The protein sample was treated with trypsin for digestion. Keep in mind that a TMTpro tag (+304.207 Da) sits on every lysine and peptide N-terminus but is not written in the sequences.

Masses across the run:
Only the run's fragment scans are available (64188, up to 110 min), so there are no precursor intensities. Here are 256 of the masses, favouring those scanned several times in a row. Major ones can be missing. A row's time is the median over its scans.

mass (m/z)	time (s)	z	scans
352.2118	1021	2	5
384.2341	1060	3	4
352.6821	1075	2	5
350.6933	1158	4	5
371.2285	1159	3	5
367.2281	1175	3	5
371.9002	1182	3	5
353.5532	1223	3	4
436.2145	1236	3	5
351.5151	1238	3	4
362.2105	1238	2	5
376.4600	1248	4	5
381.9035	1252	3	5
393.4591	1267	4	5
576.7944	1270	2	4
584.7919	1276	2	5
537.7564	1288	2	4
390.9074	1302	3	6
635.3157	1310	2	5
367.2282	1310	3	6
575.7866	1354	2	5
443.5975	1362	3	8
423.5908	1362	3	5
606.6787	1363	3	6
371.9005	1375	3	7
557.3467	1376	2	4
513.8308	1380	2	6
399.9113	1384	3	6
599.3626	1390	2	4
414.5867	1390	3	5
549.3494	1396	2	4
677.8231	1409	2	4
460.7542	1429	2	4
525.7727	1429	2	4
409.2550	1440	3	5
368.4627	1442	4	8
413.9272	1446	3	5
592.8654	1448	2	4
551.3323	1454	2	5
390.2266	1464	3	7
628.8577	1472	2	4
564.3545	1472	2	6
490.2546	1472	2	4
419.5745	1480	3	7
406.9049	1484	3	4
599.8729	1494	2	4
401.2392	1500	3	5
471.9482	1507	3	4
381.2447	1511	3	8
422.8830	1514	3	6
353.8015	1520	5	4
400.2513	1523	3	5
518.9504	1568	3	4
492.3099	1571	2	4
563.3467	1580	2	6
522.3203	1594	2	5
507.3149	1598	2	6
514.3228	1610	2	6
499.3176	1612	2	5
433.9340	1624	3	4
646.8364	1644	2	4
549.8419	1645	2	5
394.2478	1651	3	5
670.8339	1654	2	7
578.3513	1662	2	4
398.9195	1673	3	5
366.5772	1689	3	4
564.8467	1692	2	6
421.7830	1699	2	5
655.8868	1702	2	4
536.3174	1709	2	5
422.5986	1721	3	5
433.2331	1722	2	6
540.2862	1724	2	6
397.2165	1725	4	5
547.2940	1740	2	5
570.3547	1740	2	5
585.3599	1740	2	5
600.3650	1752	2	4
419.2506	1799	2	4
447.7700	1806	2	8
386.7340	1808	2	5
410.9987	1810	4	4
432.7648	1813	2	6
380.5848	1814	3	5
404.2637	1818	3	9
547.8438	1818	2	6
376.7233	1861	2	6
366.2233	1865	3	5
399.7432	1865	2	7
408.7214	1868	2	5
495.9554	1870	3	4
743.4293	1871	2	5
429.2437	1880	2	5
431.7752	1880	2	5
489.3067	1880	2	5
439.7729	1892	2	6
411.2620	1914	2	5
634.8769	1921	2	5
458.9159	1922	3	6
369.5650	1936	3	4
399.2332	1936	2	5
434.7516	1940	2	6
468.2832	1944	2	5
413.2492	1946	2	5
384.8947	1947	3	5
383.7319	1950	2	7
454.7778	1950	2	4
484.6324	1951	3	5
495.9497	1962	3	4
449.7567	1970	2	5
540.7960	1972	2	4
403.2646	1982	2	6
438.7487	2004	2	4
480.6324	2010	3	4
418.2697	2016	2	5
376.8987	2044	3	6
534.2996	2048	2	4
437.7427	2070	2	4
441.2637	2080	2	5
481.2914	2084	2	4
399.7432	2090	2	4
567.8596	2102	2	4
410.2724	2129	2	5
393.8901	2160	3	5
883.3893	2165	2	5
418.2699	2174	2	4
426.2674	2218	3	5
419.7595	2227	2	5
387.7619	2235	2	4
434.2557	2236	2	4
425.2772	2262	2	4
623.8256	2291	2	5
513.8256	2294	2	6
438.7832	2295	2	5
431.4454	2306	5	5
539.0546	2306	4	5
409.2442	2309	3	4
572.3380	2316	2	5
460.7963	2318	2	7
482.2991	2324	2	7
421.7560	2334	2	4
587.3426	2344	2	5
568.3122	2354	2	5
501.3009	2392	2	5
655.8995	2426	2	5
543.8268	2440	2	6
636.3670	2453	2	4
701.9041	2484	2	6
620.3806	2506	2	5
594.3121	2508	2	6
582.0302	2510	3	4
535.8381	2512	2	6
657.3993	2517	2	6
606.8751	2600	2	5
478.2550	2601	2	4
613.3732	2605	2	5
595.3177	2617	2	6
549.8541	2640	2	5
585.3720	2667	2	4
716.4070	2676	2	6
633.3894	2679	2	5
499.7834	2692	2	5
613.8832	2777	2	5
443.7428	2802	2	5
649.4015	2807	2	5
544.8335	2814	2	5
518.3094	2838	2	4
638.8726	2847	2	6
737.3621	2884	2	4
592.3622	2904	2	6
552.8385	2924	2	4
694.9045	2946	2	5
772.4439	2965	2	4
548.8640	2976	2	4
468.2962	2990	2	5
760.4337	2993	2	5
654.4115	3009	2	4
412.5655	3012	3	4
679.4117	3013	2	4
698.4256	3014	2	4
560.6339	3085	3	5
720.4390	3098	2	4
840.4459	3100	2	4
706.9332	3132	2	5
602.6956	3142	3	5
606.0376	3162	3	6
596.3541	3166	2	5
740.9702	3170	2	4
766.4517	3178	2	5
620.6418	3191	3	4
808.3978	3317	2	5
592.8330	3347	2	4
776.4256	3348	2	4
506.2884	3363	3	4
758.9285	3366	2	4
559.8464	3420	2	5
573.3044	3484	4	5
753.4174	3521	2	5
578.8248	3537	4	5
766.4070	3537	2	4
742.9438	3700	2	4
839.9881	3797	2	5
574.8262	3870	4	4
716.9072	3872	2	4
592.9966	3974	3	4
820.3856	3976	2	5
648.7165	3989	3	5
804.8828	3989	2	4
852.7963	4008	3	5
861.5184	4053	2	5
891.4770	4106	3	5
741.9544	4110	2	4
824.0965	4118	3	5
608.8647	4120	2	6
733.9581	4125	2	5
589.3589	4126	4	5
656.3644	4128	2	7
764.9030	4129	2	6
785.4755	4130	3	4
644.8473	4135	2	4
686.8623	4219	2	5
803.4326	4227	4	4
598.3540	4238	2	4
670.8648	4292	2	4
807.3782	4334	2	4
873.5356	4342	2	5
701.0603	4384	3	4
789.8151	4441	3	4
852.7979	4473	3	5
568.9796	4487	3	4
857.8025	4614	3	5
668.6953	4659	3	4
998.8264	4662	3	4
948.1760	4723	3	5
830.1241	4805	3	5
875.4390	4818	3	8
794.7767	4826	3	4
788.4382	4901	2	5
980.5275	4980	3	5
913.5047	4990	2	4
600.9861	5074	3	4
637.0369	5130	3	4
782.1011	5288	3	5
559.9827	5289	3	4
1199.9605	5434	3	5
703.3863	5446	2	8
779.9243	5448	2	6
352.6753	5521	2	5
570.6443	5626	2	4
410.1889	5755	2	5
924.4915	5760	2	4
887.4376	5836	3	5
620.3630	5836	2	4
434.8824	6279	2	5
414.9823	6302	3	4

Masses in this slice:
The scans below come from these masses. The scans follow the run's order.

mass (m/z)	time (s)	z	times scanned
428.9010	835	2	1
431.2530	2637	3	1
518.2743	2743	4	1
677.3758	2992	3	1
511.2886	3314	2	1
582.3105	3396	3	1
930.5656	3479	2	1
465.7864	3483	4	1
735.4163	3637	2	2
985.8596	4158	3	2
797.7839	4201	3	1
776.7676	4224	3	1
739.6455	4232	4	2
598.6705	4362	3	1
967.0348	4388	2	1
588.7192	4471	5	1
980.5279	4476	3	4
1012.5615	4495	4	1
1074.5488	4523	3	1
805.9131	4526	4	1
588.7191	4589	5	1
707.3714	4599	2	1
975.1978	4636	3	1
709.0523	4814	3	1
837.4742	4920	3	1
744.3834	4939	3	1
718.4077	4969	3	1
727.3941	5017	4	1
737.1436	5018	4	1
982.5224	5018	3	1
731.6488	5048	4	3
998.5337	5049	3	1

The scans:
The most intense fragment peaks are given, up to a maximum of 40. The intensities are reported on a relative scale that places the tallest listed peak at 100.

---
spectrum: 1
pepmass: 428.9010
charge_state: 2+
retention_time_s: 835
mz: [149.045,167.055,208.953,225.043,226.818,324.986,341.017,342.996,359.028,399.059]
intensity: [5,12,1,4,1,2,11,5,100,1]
Putative peptide: no confident match

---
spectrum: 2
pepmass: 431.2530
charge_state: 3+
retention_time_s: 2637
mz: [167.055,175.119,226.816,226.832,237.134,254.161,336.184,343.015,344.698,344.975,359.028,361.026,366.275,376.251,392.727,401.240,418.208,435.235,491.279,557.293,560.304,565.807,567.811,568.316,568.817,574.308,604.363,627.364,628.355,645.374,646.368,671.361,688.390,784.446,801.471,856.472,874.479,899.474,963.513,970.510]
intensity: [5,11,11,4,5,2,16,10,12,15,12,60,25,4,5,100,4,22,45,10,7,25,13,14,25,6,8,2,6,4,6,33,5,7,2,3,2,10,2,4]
Putative peptide: ADLPRPYR
Estimated confidence: 95%
Matched peaks: y1 +R at 175.119 | y3 +PY at 435.235 | y5 +PR at 688.390 | y5²⁺ at 344.698 | y6 +L at 801.471 | y6²⁺ at 401.240 | b1 +A at 376.251 | b2 +D at 491.279 | b3 +L at 604.363 | y3-NH3 at 418.208 | y4-NH3 at 574.308 | y5-NH3 at 671.361 | y5-NH3²⁺ at 336.184 | y6-NH3 at 784.446 | y6-NH3²⁺ at 392.727 | y7-NH3 at 899.474 | internal PR at 254.161

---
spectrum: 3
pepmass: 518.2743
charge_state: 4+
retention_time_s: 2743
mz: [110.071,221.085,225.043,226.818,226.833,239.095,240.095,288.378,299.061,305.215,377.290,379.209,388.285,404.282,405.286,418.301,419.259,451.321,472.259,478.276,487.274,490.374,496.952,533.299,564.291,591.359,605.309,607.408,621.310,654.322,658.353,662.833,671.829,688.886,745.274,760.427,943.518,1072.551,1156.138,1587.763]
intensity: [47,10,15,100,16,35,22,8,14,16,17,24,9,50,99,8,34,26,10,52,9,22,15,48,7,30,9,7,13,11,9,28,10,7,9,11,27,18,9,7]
Putative peptide: NNINTHEGGTHLVGFR
Estimated confidence: 99%
Matched peaks: y3 +GFR at 379.209 | y4 +V at 478.276 | y5 +L at 591.359 | y9 at 943.518 | y9²⁺ at 472.259 | y10 +E at 1072.551 | y11²⁺ +H at 605.309 | b1 +N at 419.259 | b2 +N at 533.299 | b4 +IN at 760.427 | b7²⁺ +THE at 564.291 | b9²⁺ +GG at 621.310 | b10²⁺ +T at 671.829 | b10-H2O²⁺ at 662.833 | immonium H at 110.071 | cleaved tag at 305.215

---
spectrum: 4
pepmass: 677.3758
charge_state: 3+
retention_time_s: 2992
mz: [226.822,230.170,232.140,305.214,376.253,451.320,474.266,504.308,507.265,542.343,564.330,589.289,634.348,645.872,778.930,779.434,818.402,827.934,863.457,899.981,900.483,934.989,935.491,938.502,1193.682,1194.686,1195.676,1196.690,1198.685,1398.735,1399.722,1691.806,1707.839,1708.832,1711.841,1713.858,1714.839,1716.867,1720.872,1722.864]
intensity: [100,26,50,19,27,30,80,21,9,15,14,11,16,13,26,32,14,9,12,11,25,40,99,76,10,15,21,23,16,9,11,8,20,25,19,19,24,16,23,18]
Putative peptide: AQFKETQDLEGR
Estimated confidence: 99%
Matched peaks: y2 +GR at 232.140 | y4 +LE at 474.266 | y5 +D at 589.289 | y7 +TQ at 818.402 | y11²⁺ at 827.934 | b1 +A at 376.253 | b2 +Q at 504.308 | b4²⁺ +FK at 542.343 | b8²⁺ at 778.930 | b10²⁺ +LE at 899.981 | b3-NH3 at 634.348 | b5-NH3 at 1195.676 | cleaved tag at 305.214 | b8²⁺ 13C at 779.434

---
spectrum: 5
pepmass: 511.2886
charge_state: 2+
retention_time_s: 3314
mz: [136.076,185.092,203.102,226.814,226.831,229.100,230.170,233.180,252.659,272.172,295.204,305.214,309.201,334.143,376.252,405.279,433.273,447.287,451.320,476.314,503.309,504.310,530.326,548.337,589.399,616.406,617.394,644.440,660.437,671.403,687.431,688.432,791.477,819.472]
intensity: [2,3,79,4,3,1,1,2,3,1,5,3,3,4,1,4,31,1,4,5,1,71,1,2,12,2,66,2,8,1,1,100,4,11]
Putative peptide: QAIAMPS
Estimated confidence: 70%
Other candidates: something unlisted - 30%
Matched peaks: y2 +PS at 203.102 | y3 +M at 334.143 | b1 +Q at 433.273 | b2 +A at 504.310 | b3 +I at 617.394 | b4 +A at 688.432 | b5 +M at 819.472 | y2-H2O at 185.092 | b4-NH3 at 671.403 | a1 at 405.279 | a2 at 476.314 | a3 at 589.399 | a4 at 660.437 | a5 at 791.477 | internal MP at 229.100 | cleaved tag at 305.214

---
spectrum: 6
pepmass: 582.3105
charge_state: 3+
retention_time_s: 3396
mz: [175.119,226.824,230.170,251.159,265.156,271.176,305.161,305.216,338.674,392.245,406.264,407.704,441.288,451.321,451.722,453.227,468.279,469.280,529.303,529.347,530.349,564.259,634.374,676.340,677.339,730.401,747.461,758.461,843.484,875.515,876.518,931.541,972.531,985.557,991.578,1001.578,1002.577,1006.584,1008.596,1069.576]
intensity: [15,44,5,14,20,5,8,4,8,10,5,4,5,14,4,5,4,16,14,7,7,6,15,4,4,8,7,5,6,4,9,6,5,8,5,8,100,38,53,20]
Putative peptide: SHM[Oxidation]PEILQWQR
Estimated confidence: 99%
Matched peaks: y1 +R at 175.119 | y5 at 730.401 | y6 +I at 843.484 | y7 +E at 972.531 | y8 +P at 1069.576 | y10²⁺ +HM[Oxidation] at 677.339 | b1 +S at 392.245 | b2 +H at 529.303 | b2²⁺ at 265.156 | b3 +M[Oxidation] at 676.340 | b3²⁺ at 338.674 | b5²⁺ +PE at 451.722 | cleaved tag at 305.216

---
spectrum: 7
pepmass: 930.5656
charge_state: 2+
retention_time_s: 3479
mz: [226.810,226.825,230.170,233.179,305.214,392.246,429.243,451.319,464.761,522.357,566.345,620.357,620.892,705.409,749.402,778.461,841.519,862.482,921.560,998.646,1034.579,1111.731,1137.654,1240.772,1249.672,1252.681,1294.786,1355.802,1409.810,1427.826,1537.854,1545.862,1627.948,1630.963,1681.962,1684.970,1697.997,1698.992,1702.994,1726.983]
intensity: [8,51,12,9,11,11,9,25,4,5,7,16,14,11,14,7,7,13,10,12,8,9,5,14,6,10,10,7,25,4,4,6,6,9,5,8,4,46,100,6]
Putative peptide: SLDEIKDK
Estimated confidence: 99%
Matched peaks: y1 +K at 451.319 | y2 +D at 566.345 | y3 +K at 998.646 | y4 +I at 1111.731 | y5 +E at 1240.772 | y5²⁺ at 620.892 | y6 +D at 1355.802 | b1 +S at 392.246 | b3 +LD at 620.357 | b4 +E at 749.402 | b5 +I at 862.482 | b6 +K at 1294.786 | b7 +D at 1409.810 | b7²⁺ at 705.409 | precursor-H2O²⁺ at 921.560 | cleaved tag at 305.214

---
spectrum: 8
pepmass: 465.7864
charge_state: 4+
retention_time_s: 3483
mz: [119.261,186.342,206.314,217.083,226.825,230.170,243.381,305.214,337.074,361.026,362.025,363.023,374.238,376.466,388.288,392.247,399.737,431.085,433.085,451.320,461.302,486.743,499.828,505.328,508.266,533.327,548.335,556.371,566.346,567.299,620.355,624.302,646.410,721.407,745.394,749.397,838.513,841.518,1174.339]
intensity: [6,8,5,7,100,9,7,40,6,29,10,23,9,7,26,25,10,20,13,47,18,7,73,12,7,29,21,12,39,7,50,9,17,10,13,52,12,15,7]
Same neutral mass as scan 7, in a different charge state and at about the same time. Recurring here: that scan's b1, b3, b4, y1 and y2.
Putative peptide: SLDEIKDK
Estimated confidence: 99%
Matched peaks: y1 +K at 451.320 | y2 +D at 566.346 | y3²⁺ +K at 499.828 | y4²⁺ +I at 556.371 | b1 +S at 392.247 | b2 +L at 505.328 | b3 +D at 620.355 | b4 +E at 749.397 | y2-H2O at 548.335 | a4 at 721.407 | cleaved tag at 305.214

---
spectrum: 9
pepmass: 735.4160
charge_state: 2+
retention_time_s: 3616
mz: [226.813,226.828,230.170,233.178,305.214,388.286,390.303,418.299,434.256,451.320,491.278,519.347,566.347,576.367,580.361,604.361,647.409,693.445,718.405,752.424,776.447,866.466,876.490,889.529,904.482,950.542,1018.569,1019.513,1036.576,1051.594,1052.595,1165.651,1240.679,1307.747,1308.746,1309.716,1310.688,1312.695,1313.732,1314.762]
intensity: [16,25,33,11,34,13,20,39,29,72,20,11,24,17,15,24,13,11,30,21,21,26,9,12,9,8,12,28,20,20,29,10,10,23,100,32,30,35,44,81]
Putative peptide: EGINWDK
Estimated confidence: 99%
Matched peaks: y1 +K at 451.320 | y2 +D at 566.347 | y3 +W at 752.424 | y4 +N at 866.466 | y6 +GI at 1036.576 | b1 +E at 434.256 | b2 +G at 491.278 | b3 +I at 604.361 | b4 +N at 718.405 | b5 +W at 904.482 | b6 +D at 1019.513 | y6-H2O at 1018.569 | a3 at 576.367 | a5 at 876.490 | cleaved tag at 305.214
Probably co-isolated: ITQELEK (2+), giving b2 at 519.347 | y2 at 580.361 | b3 at 647.409 | y3 at 693.445 | b4 at 776.447 | b5 at 889.529 | y5 at 950.542 | y6 at 1051.594

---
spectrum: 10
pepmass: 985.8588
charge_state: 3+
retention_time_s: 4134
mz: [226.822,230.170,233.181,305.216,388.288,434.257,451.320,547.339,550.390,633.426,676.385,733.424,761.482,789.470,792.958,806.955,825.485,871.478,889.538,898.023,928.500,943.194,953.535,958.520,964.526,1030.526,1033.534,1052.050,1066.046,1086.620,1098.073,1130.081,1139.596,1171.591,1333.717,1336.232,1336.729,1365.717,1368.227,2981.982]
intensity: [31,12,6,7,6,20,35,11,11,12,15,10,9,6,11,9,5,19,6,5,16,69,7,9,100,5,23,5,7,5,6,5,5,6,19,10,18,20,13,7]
Putative peptide: EIELEDKFENM[Oxidation]GAQM[Oxidation]VK
Estimated confidence: 99%
Matched peaks: y1 +K at 451.320 | y2 +V at 550.390 | y4 +QM[Oxidation] at 825.485 | y6 +GA at 953.535 | b1 +E at 434.257 | b2 +I at 547.339 | b3 +E at 676.385 | b4 +L at 789.470 | b6 +ED at 1033.534 | b7²⁺ +K at 733.424 | b8²⁺ +F at 806.955 | b9²⁺ +E at 871.478 | b10²⁺ +N at 928.500 | b12²⁺ +M[Oxidation]G at 1030.526 | b13²⁺ +A at 1066.046 | b14²⁺ +Q at 1130.081 | y3-CH4SO at 633.426 | y4-CH4SO at 761.482 | y6-CH4SO at 889.538 | precursor-CH4SO³⁺ at 964.526 | cleaved tag at 305.216

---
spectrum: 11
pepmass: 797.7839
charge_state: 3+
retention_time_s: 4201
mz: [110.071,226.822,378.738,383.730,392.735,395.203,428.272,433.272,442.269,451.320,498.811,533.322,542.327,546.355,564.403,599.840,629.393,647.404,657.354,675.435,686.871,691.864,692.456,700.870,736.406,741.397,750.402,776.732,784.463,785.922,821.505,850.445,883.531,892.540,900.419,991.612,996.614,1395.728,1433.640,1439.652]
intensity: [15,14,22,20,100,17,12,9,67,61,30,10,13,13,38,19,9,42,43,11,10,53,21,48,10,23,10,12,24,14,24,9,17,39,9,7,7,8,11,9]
Putative peptide: QLTHVLSDDSVAEQLK
Estimated confidence: 99%
Matched peaks: y1 +K at 451.320 | y2 +L at 564.403 | y3 +Q at 692.456 | y4 +E at 821.505 | y5 +A at 892.540 | y6 +V at 991.612 | y10 at 1395.728 | b1 +Q at 433.272 | b2 +L at 546.355 | b3 +T at 647.404 | b4 +H at 784.463 | b4²⁺ at 392.735 | b5 +V at 883.531 | b5²⁺ at 442.269 | b6 +L at 996.614 | b6²⁺ at 498.811 | b7²⁺ +S at 542.327 | b8²⁺ +D at 599.840 | b9²⁺ +D at 657.354 | b10²⁺ +S at 700.870 | b11²⁺ +V at 750.402 | b12²⁺ +A at 785.922 | b13²⁺ +E at 850.445 | y3-NH3 at 675.435 | b3-H2O at 629.393 | b4-H2O²⁺ at 383.730 | b7-H2O²⁺ at 533.322 | b10-H2O²⁺ at 691.864 | b11-H2O²⁺ at 741.397 | immonium H at 110.071

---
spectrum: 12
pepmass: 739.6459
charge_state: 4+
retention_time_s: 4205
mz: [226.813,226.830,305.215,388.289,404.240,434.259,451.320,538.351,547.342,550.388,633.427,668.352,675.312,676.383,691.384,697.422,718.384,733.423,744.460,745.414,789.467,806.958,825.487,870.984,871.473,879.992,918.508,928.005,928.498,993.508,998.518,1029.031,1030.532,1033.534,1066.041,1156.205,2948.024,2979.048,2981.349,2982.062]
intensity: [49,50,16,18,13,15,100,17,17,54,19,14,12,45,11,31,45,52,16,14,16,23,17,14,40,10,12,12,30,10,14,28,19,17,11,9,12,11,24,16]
Same neutral mass as scan 10, in a different charge state. Shared peaks include that scan's b8²⁺, b9²⁺, b10²⁺, b12²⁺, b13²⁺, y1, y2 and y4.
Putative peptide: EIELEDKFENM[Oxidation]GAQM[Oxidation]VK
Estimated confidence: 99%
Matched peaks: y1 +K at 451.320 | y2 +V at 550.388 | y3 +M[Oxidation] at 697.422 | y4 +Q at 825.487 | b1 +E at 434.259 | b2 +I at 547.342 | b3 +E at 676.383 | b4 +L at 789.467 | b5 +E at 918.508 | b6 +D at 1033.534 | b7²⁺ +K at 733.423 | b8²⁺ +F at 806.958 | b9²⁺ +E at 871.473 | b10²⁺ +N at 928.498 | b12²⁺ +M[Oxidation]G at 1030.532 | b13²⁺ +A at 1066.041 | y3-CH4SO at 633.427 | b11-NH3²⁺ at 993.508 | cleaved tag at 305.215

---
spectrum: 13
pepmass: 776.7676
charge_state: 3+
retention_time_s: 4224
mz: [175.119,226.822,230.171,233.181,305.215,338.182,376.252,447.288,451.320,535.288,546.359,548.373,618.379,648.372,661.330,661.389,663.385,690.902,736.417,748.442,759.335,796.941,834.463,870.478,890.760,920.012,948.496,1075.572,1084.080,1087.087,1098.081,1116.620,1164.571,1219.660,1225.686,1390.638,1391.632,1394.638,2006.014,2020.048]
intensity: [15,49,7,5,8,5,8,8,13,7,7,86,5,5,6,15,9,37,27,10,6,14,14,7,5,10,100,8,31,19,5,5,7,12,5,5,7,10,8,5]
Putative peptide: AAVDAKTDPDFVIMAR
Estimated confidence: 99%
Matched peaks: y1 +R at 175.119 | y6 at 736.417 | y8 +PD at 948.496 | y10 +TD at 1164.571 | y12²⁺ +AK at 834.463 | b1 +A at 376.252 | b2 +A at 447.288 | b3 +V at 546.359 | b4 +D at 661.389 | b8²⁺ at 690.902 | b10²⁺ +PD at 796.941 | b11²⁺ +F at 870.478 | b12²⁺ +V at 920.012 | cleaved tag at 305.215

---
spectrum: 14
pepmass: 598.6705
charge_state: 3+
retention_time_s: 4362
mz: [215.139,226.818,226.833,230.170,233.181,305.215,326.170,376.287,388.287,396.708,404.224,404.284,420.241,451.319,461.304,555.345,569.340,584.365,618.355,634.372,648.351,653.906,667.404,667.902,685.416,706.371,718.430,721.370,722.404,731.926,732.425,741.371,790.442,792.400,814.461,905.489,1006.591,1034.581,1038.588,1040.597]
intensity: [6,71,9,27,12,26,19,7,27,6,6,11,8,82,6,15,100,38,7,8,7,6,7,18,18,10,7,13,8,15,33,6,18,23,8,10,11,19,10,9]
Putative peptide: GETQ[Deamidated]ALVTATLGTAR
Estimated confidence: 75%
Other candidates: something unlisted - 25%
Matched peaks: y4 at 404.224 | y6 +TL at 618.355 | y8 +TA at 790.442 | b4 at 721.370 | b5 +A at 792.400 | b6 +L at 905.489 | cleaved tag at 305.215

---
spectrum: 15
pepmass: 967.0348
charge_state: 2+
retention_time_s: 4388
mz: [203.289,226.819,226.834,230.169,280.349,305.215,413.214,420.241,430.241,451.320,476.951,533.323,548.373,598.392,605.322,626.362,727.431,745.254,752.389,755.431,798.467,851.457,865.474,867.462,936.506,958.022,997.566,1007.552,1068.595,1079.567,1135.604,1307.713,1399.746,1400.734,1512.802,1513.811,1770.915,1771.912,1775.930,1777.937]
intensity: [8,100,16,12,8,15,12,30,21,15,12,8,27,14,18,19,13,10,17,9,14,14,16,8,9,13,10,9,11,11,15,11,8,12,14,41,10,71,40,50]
Putative peptide: QGDFLAAQAEFK
Estimated confidence: 99%
Matched peaks: y1 +K at 451.320 | y2 +F at 598.392 | y3 +E at 727.431 | y4 +A at 798.467 | y6 +AQ at 997.566 | y7 +A at 1068.595 | b3 +QGD at 605.322 | b4 +F at 752.389 | b5 +L at 865.474 | b6 +A at 936.506 | b7 +A at 1007.552 | b8 +Q at 1135.604 | precursor-H2O²⁺ at 958.022 | cleaved tag at 305.215

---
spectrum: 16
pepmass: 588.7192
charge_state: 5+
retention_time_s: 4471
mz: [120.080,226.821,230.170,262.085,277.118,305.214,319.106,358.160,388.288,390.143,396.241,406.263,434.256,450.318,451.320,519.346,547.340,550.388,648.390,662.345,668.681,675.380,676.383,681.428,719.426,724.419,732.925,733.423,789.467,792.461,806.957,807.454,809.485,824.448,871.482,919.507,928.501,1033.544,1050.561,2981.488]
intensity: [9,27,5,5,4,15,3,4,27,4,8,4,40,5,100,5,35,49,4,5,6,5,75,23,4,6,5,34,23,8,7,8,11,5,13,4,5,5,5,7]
Relative to scan 12, this peptide measures about 15.99 Da lighter. Shared peaks include that scan's b4, b6, b7²⁺, b8²⁺, b9²⁺, b10²⁺, y1 and y2. Shifted by that mass: scan 12's y3 to 681.428, y4 to 809.485.
Putative peptide: EIELEDKFENM[Oxidation]GAQMVK
Estimated confidence: 99%
Matched peaks: y1 +K at 451.320 | y2 +V at 550.388 | y3 +M at 681.428 | y4 +Q at 809.485 | b1 +E at 434.256 | b2 +I at 547.340 | b3 +E at 676.383 | b4 +L at 789.467 | b6 +ED at 1033.544 | b7²⁺ +K at 733.423 | b8²⁺ +F at 806.957 | b9²⁺ +E at 871.482 | b10²⁺ +N at 928.501 | y4-NH3 at 792.461 | b7-H2O²⁺ at 724.419 | a1 at 406.263 | a2 at 519.346 | a3 at 648.390 | internal NM[Oxidation] at 262.085 | internal FE at 277.118 | internal NM[Oxidation]G at 319.106 | internal LED at 358.160 | internal NM[Oxidation]GA at 390.143 | internal EDKF at 824.448 | immonium F at 120.080 | cleaved tag at 305.214 | b8²⁺ 13C at 807.454

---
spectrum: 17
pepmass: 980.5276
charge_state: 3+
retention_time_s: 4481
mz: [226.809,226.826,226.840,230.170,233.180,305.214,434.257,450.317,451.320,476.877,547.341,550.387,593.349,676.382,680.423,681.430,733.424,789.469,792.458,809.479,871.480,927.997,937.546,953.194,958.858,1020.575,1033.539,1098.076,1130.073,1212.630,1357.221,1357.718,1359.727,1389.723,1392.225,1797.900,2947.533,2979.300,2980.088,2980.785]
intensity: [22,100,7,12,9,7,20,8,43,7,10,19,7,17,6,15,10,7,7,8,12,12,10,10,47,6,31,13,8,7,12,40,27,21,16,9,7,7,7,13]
The same neutral mass as scan 16, in a different charge state and at about the same time. Shared peaks include that scan's b4, b6, b7²⁺, b9²⁺, y1, y2, y3 and y4.
Putative peptide: EIELEDKFENM[Oxidation]GAQMVK
Estimated confidence: 99%
Matched peaks: y1 +K at 451.320 | y2 +V at 550.387 | y3 +M at 681.430 | y4 +Q at 809.479 | y6 +GA at 937.546 | b1 +E at 434.257 | b2 +I at 547.341 | b3 +E at 676.382 | b4 +L at 789.469 | b6 +ED at 1033.539 | b7²⁺ +K at 733.424 | b9²⁺ +FE at 871.480 | b14²⁺ at 1130.073 | y4-NH3 at 792.458 | cleaved tag at 305.214

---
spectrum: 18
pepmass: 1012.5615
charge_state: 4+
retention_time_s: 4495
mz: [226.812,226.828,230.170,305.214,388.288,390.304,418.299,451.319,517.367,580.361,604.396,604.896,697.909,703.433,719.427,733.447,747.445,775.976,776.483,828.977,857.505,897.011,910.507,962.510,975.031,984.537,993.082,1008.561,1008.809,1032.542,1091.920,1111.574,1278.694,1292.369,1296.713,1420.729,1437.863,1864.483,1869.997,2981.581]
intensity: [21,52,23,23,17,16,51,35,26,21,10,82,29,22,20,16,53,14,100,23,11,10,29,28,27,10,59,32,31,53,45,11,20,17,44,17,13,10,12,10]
Putative peptide: IVGESGDKVYYENGTLYINDKPVEK
Estimated confidence: 99%
Matched peaks: y1 +K at 451.319 | y2 +E at 580.361 | y4 +PV at 776.483 | y5²⁺ +K at 604.896 | y7 +ND at 1437.863 | y7²⁺ at 719.427 | y8²⁺ +I at 775.976 | y9²⁺ +Y at 857.505 | y12²⁺ +GTL at 993.082 | b1 +I at 418.299 | b2 +V at 517.367 | b4 +GE at 703.433 | b7 +SGD at 962.510 | b8²⁺ +K at 697.909 | b9²⁺ +V at 747.445 | b10²⁺ +Y at 828.977 | b11²⁺ +Y at 910.507 | b12²⁺ +E at 975.031 | a1 at 390.304 | cleaved tag at 305.214

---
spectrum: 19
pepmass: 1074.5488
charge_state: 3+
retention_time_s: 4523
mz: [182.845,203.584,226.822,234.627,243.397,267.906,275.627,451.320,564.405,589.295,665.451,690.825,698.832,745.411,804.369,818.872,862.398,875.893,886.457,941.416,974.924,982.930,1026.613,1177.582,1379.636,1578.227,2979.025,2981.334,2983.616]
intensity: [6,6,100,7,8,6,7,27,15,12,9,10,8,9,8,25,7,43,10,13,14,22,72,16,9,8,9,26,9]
Putative peptide: LSHEDGYASDQENMTLVPTYTLK as its M+1 isotope
Estimated confidence: 90%
Matched peaks: y1 +K at 451.320 | y2 +L at 564.405 | y3 +T at 665.451 | y6 +PTY at 1026.613 | b5 at 886.457 | b8 +GYA at 1177.582 | b8²⁺ at 589.295 | b10 +SD at 1379.636 | b12²⁺ +QE at 818.872 | b13²⁺ +N at 875.893 | b14²⁺ +M at 941.416 | b15-H2O²⁺ at 982.930

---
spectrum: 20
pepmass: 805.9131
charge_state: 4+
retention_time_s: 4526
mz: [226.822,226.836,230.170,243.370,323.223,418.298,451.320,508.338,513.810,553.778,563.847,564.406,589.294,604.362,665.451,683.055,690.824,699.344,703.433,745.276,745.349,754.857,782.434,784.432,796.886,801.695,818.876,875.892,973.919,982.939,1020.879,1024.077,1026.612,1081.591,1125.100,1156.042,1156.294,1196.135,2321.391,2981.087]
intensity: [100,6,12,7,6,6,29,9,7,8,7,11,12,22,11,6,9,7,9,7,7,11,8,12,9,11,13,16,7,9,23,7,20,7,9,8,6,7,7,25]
Putative peptide: LSHEDGYASDQENMTLVPTYTLK
Estimated confidence: 90%
Matched peaks: y1 +K at 451.320 | y2 +L at 564.406 | y3 +T at 665.451 | y6 +PTY at 1026.612 | y6²⁺ at 513.810 | b1 +L at 418.298 | b7²⁺ at 553.778 | b8²⁺ +A at 589.294 | b12²⁺ at 818.876 | b13²⁺ +N at 875.892 | y11-NH3²⁺ at 784.432 | b11-H2O²⁺ at 745.349 | b15-H2O²⁺ at 982.939

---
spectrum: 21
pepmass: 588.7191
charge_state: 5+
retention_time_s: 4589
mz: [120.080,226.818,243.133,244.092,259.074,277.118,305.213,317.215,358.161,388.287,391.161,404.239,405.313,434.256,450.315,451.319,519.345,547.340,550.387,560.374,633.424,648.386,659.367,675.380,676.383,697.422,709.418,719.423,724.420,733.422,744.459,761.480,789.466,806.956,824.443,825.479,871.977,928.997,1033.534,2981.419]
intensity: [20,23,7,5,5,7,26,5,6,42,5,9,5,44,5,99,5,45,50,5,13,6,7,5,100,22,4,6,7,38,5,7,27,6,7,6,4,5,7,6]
Same precursor as scan 16, but 2 min later. A modification may sit on another residue here, which would move the fragments between the two sites. Shared peaks include that scan's b2, b3, b4, b6, b7²⁺, b8²⁺, y1 and y2.
Putative peptide: EIELEDKFENMGAQM[Oxidation]VK
Estimated confidence: 99%
Matched peaks: y1 +K at 451.319 | y2 +V at 550.387 | y3 +M[Oxidation] at 697.422 | y4 +Q at 825.479 | b1 +E at 434.256 | b2 +I at 547.340 | b3 +E at 676.383 | b4 +L at 789.466 | b6 +ED at 1033.534 | b7²⁺ +K at 733.422 | b8²⁺ +F at 806.956 | y3-CH4SO at 633.424 | y4-CH4SO at 761.480 | b7-H2O²⁺ at 724.420 | a2 at 519.345 | a3 at 648.386 | internal IE at 243.133 | internal EN at 244.092 | internal FE at 277.118 | internal LED at 358.161 | internal FEN at 391.161 | internal KFE at 709.418 | internal EDKF at 824.443 | immonium F at 120.080 | cleaved tag at 305.213

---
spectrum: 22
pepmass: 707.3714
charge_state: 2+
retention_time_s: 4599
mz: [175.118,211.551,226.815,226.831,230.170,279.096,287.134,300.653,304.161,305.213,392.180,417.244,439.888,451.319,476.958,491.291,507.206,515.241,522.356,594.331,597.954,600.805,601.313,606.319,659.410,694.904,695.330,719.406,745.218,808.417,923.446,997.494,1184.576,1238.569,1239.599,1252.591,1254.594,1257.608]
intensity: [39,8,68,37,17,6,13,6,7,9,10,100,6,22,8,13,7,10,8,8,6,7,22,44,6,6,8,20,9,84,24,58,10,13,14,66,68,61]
Putative peptide: WDLYDIER
Estimated confidence: 99%
Matched peaks: y1 +R at 175.118 | y2 +E at 304.161 | y3 +I at 417.244 | y5 +YD at 695.330 | y6 +L at 808.417 | y7 +D at 923.446 | b1 +W at 491.291 | b2 +D at 606.319 | b3 +L at 719.406 | b5 +YD at 997.494 | b7 +IE at 1239.599 | y2-NH3 at 287.134 | y4-NH3 at 515.241 | internal YD at 279.096 | internal DLY at 392.180 | internal DLYD at 507.206 | cleaved tag at 305.213

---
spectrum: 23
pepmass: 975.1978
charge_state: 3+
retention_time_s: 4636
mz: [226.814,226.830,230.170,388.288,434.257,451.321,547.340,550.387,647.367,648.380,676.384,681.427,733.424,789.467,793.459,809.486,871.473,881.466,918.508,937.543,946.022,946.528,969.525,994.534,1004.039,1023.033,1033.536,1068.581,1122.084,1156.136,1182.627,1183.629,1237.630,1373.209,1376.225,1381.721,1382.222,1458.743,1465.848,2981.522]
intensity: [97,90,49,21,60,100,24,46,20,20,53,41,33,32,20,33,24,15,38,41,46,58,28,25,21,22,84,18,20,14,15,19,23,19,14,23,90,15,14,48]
Relative to scan 21, the neutral mass is about 15.99 Da lighter. Shared peaks include that scan's b1, b2, b3, b4, b6, b7²⁺, y1 and y2. Shifted by that mass: scan 21's y3 to 681.427, y4 to 809.486.
Putative peptide: EIELEDKFENMGAQMVK
Estimated confidence: 99%
Matched peaks: y1 +K at 451.321 | y2 +V at 550.387 | y3 +M at 681.427 | y4 +Q at 809.486 | y6 +GA at 937.543 | y7 +M at 1068.581 | y8 +N at 1182.627 | y10 +FE at 1458.743 | y11²⁺ +K at 946.022 | b1 +E at 434.257 | b2 +I at 547.340 | b3 +E at 676.384 | b4 +L at 789.467 | b5 +E at 918.508 | b6 +D at 1033.536 | b7 +K at 1465.848 | b7²⁺ at 733.424 | b9²⁺ +FE at 871.473 | b14²⁺ at 1122.084 | y12-H2O²⁺ at 994.534 | precursor-NH3³⁺ at 969.525 | y11²⁺ 13C at 946.528 | y8 13C at 1183.629

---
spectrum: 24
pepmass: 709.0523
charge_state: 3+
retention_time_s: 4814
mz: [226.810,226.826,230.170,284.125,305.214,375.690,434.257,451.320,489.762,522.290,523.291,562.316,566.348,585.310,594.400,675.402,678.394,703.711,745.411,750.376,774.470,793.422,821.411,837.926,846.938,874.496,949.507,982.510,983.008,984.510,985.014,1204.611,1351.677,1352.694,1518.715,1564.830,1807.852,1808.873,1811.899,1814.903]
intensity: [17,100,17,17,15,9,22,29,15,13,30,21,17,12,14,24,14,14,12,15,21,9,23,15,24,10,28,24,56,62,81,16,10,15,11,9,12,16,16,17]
Putative peptide: EQIVFPEINYDK with a sodium ion in place of a proton (+21.982 Da) (unlocalised)
Estimated confidence: 90%
Matched peaks: y1 +K at 451.320 | y2 +D at 566.348 | y7 at 1204.611 | y8 +F at 1351.677 | b1 +E at 434.257 | b2 +Q at 562.316 | b3 +I at 675.402 | b4 +V at 774.470 | cleaved tag at 305.214

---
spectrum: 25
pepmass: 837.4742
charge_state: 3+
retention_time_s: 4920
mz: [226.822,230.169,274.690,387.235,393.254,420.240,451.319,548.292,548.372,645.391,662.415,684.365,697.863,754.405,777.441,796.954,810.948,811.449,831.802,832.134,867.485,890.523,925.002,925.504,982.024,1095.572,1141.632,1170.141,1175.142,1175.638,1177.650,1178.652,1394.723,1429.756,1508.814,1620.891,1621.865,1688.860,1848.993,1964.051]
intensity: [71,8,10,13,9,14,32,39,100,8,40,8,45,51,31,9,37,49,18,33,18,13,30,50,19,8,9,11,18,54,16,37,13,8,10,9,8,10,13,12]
Putative peptide: DYLRQDIGEILIDNPK
Estimated confidence: 99%
Matched peaks: y1 +K at 451.319 | y2 +P at 548.372 | y2²⁺ at 274.690 | y3 +N at 662.415 | y4 +D at 777.441 | y5 +I at 890.523 | b1 +D at 420.240 | b6 at 1095.572 | b6²⁺ at 548.292 | b9 +IGE at 1394.723 | b9²⁺ at 697.863 | b10²⁺ +I at 754.405 | b11 +L at 1620.891 | b11²⁺ at 810.948 | b12²⁺ +I at 867.485 | b13 +D at 1848.993 | b13²⁺ at 925.002 | b14²⁺ +N at 982.024 | y3-NH3 at 645.391 | precursor-NH3³⁺ at 831.802 | b11²⁺ 13C at 811.449 | precursor-NH3³⁺ 13C at 832.134 | b13²⁺ 13C at 925.504

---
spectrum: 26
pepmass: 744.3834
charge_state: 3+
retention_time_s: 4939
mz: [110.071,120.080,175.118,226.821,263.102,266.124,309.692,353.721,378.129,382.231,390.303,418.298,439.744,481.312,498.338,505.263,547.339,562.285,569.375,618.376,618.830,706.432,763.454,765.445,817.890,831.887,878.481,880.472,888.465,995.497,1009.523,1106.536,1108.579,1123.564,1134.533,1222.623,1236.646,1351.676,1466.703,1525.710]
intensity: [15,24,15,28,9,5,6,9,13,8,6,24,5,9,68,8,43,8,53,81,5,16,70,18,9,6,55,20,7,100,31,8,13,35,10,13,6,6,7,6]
Putative peptide: IEAFDDLNMDGHAPLLR
Estimated confidence: 99%
Matched peaks: y1 +R at 175.118 | y4 +PLL at 498.338 | y5 +A at 569.375 | y6 +H at 706.432 | y6²⁺ at 353.721 | y7 +G at 763.454 | y7²⁺ at 382.231 | y8 +D at 878.481 | y8²⁺ at 439.744 | y9 +M at 1009.523 | y9²⁺ at 505.263 | y10 +N at 1123.564 | y10²⁺ at 562.285 | y11 +L at 1236.646 | y11²⁺ at 618.830 | y12 +D at 1351.676 | y13 +D at 1466.703 | b1 +I at 418.298 | b2 +E at 547.339 | b3 +A at 618.376 | b4 +F at 765.445 | b5 +D at 880.472 | b6 +D at 995.497 | b7 +L at 1108.579 | b8 +N at 1222.623 | b11 +MDG at 1525.710 | b12²⁺ +H at 831.887 | y4-NH3 at 481.312 | y10-NH3 at 1106.536 | a1 at 390.303 | internal FD at 263.102 | internal GHA at 266.124 | internal FDD at 378.129 | immonium H at 110.071 | immonium F at 120.080

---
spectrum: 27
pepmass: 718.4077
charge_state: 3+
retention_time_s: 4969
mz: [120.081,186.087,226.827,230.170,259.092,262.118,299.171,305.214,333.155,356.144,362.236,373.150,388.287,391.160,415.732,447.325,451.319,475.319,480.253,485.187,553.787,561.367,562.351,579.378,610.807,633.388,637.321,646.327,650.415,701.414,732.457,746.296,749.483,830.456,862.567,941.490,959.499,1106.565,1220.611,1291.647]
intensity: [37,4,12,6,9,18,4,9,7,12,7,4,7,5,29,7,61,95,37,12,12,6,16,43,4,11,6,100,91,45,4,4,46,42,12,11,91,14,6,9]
Putative peptide: GLPEEEFNALVAQK
Estimated confidence: 99%
Matched peaks: y1 +K at 451.319 | y2 +Q at 579.378 | y3 +A at 650.415 | y4 +V at 749.483 | y5 +L at 862.567 | b1 +G at 362.236 | b2 +L at 475.319 | b4 +PE at 701.414 | b5 +E at 830.456 | b6 +E at 959.499 | b7 +F at 1106.565 | b8 +N at 1220.611 | b9 +A at 1291.647 | y2-H2O at 561.367 | y2-NH3 at 562.351 | y3-NH3 at 633.388 | y4-NH3 at 732.457 | b6-H2O at 941.490 | a2 at 447.325 | internal NA at 186.087 | internal EE at 259.092 | internal FN at 262.118 | internal NAL at 299.171 | internal FNA at 333.155 | internal PEE at 356.144 | internal EFN-H2O at 373.150 | internal EFN at 391.160 | internal PEEE at 485.187 | internal PEEEFN at 746.296 | immonium F at 120.081 | cleaved tag at 305.214

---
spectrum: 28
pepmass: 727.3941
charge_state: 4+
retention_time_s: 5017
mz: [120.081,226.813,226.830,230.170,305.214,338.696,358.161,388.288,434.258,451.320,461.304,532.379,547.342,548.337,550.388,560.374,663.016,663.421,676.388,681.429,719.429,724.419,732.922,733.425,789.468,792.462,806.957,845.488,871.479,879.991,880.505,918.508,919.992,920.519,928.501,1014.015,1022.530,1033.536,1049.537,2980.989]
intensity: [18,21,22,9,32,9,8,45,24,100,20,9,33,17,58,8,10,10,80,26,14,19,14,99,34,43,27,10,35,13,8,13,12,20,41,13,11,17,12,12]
Against scan 23, this peptide measures about 17.02 Da lighter. Shared peaks include scan 23's b4, b5, b6, b7²⁺, b9²⁺, y1, y2 and y3. Moved by the same mass: that scan's y4 to 792.462, y6 to 920.519.
Putative peptide: EIELEDKFENMGAQ[Ammonia-loss]MVK
Estimated confidence: 50%
Other candidates: EIELEDKFEN[Ammonia-loss]MGAQMVK - 10%; something unlisted - 40%
Matched peaks, taking the likeliest candidate: y1 +K at 451.320 | y2 +V at 550.388 | y3 +M at 681.429 | y4 +Q[Ammonia-loss] at 792.462 | y6 +GA at 920.519 | b1 +E at 434.258 | b2 +I at 547.342 | b3 +E at 676.388 | b4 +L at 789.468 | b5 +E at 918.508 | b6 +D at 1033.536 | b7²⁺ +K at 733.425 | b8²⁺ +F at 806.957 | b9²⁺ +E at 871.479 | b10²⁺ +N at 928.501 | b12²⁺ +MG at 1022.530 | y2-H2O at 532.379 | y3-H2O at 663.421 | b7-H2O²⁺ at 724.419 | b10-NH3²⁺ at 919.992 | b12-NH3²⁺ at 1014.015 | b13-NH3²⁺ at 1049.537 | internal LED at 358.161 | internal DK at 548.337 | immonium F at 120.081 | cleaved tag at 305.214

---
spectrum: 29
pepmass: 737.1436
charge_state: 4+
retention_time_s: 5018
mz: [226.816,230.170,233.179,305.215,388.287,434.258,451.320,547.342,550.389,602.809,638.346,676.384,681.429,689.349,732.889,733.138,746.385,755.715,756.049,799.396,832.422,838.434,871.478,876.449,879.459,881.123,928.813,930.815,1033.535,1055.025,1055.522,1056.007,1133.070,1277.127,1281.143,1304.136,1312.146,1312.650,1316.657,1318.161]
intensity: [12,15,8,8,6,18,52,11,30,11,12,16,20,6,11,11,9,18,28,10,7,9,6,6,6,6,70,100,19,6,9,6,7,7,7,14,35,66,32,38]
Putative peptide: unidentified

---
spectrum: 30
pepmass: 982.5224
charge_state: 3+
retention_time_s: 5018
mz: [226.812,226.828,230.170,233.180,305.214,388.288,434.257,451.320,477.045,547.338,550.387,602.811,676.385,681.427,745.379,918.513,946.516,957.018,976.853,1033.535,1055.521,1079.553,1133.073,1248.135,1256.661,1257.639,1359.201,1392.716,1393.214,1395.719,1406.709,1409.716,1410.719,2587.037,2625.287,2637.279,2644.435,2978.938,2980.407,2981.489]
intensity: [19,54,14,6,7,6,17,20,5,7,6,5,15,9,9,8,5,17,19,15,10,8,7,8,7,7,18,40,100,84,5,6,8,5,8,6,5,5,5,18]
Against scan 23, the neutral mass is about 21.97 Da heavier. Recurring here: that scan's b1, b2, b3, b5, b6, y1, y2 and y3. Moved by the same mass, divided by the ion's charge: scan 23's b14²⁺ to 1133.073, y11²⁺ to 957.018.
Putative peptide: EIELEDKFENMGAQMVK and a sodium ion in place of a proton (+21.982 Da), position not fixed by the fragments
Estimated confidence: 90%
Matched peaks: y1 +K at 451.320 | y2 +V at 550.387 | y3 +M at 681.427 | y11²⁺ at 957.018 | y16²⁺ at 1256.661 | b1 +E at 434.257 | b2 +I at 547.338 | b3 +E at 676.385 | b5 +LE at 918.513 | b6 +D at 1033.535 | b14²⁺ at 1133.073 | b16²⁺ +MV at 1248.135 | precursor-NH3³⁺ at 976.853 | cleaved tag at 305.214

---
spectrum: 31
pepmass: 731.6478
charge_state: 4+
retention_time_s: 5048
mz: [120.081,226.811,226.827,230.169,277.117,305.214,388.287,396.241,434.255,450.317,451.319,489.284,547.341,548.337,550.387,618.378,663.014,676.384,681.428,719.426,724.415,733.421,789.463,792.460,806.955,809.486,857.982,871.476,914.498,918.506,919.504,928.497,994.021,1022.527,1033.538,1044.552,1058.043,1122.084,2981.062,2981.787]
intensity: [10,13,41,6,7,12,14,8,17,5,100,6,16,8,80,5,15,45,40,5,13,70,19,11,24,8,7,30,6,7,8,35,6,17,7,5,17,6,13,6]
The same neutral mass as scan 23, at another charge, but 7 min later. Shared peaks include that scan's b6, b7²⁺, b9²⁺, b14²⁺, y1, y2, y3 and y4.
Putative peptide: EIELEDKFENMGAQMVK
Estimated confidence: 99%
Matched peaks: y1 +K at 451.319 | y2 +V at 550.387 | y3 +M at 681.428 | y4 +Q at 809.486 | b1 +E at 434.255 | b2 +I at 547.341 | b3 +E at 676.384 | b4 +L at 789.463 | b5 +E at 918.506 | b6 +D at 1033.538 | b7²⁺ +K at 733.421 | b8²⁺ +F at 806.955 | b9²⁺ +E at 871.476 | b10²⁺ +N at 928.497 | b11²⁺ +M at 994.021 | b12²⁺ +G at 1022.527 | b13²⁺ +A at 1058.043 | b14²⁺ +Q at 1122.084 | y4-NH3 at 792.460 | b7-H2O²⁺ at 724.415 | b10-H2O²⁺ at 919.504 | internal FE at 277.117 | internal DK at 548.337 | immonium F at 120.081 | cleaved tag at 305.214

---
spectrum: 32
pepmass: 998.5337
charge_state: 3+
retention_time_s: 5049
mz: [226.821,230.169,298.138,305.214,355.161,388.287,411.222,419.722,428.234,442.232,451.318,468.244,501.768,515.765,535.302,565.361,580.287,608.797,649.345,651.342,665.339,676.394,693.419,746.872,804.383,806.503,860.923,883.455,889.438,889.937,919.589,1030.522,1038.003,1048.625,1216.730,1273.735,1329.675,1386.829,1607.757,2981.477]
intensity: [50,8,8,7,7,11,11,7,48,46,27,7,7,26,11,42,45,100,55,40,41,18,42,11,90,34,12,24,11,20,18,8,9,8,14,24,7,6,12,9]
Putative peptide: TENPHFEGIYDIGPAELLQNK
Estimated confidence: 99%
Matched peaks: y1 +K at 451.318 | y2 +N at 565.361 | y3 +Q at 693.419 | y4 +L at 806.503 | y5 +L at 919.589 | y6 +E at 1048.625 | y9 +GPA at 1273.735 | y10 +I at 1386.829 | b2 +TE at 535.302 | b3 +N at 649.345 | b5 +PH at 883.455 | b5²⁺ at 442.232 | b6 +F at 1030.522 | b6²⁺ at 515.765 | b7²⁺ +E at 580.287 | b8²⁺ +G at 608.797 | b9 +I at 1329.675 | b9²⁺ at 665.339 | b10²⁺ +Y at 746.872 | b11 +D at 1607.757 | b11²⁺ at 804.383 | b12²⁺ +I at 860.923 | b13²⁺ +G at 889.438 | b16²⁺ +PAE at 1038.003 | y3-NH3 at 676.394 | internal PAE at 298.138 | internal GPAE at 355.161 | internal PAEL at 411.222 | cleaved tag at 305.214 | b13²⁺ 13C at 889.937

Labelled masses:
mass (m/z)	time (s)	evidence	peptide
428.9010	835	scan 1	unassigned
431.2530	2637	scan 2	ADLPRPYR
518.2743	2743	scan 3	NNINTHEGGTHLVGFR
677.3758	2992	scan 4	AQFKETQDLEGR
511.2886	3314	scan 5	QAIAMPS (uncertain)
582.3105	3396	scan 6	SHM[Oxidation]PEILQWQR
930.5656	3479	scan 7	SLDEIKDK
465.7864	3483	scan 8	SLDEIKDK
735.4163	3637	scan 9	EGINWDK
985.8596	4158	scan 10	EIELEDKFENM[Oxidation]GAQM[Oxidation]VK
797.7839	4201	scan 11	QLTHVLSDDSVAEQLK
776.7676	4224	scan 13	AAVDAKTDPDFVIMAR
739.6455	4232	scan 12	EIELEDKFENM[Oxidation]GAQM[Oxidation]VK
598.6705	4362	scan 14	GETQ[Deamidated]ALVTATLGTAR (uncertain)
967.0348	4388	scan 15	QGDFLAAQAEFK
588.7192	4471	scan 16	EIELEDKFENM[Oxidation]GAQMVK
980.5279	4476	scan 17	EIELEDKFENM[Oxidation]GAQMVK
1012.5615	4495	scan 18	IVGESGDKVYYENGTLYINDKPVEK
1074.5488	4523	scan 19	LSHEDGYASDQENMTLVPTYTLK as its M+1 isotope
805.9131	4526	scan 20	LSHEDGYASDQENMTLVPTYTLK
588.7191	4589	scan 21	EIELEDKFENMGAQM[Oxidation]VK
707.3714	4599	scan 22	WDLYDIER
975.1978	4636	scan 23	EIELEDKFENMGAQMVK
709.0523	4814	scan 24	EQIVFPEINYDK with a sodium ion in place of a proton (+21.982 Da) (unlocalised)
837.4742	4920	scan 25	DYLRQDIGEILIDNPK
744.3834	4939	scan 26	IEAFDDLNMDGHAPLLR
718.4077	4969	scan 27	GLPEEEFNALVAQK
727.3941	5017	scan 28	EIELEDKFENMGAQ[Ammonia-loss]MVK (uncertain)
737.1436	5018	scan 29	unassigned
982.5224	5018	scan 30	EIELEDKFENMGAQMVK with a sodium ion in place of a proton (+21.982 Da) (unlocalised)
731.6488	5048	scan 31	EIELEDKFENMGAQMVK
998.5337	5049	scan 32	TENPHFEGIYDIGPAELLQNK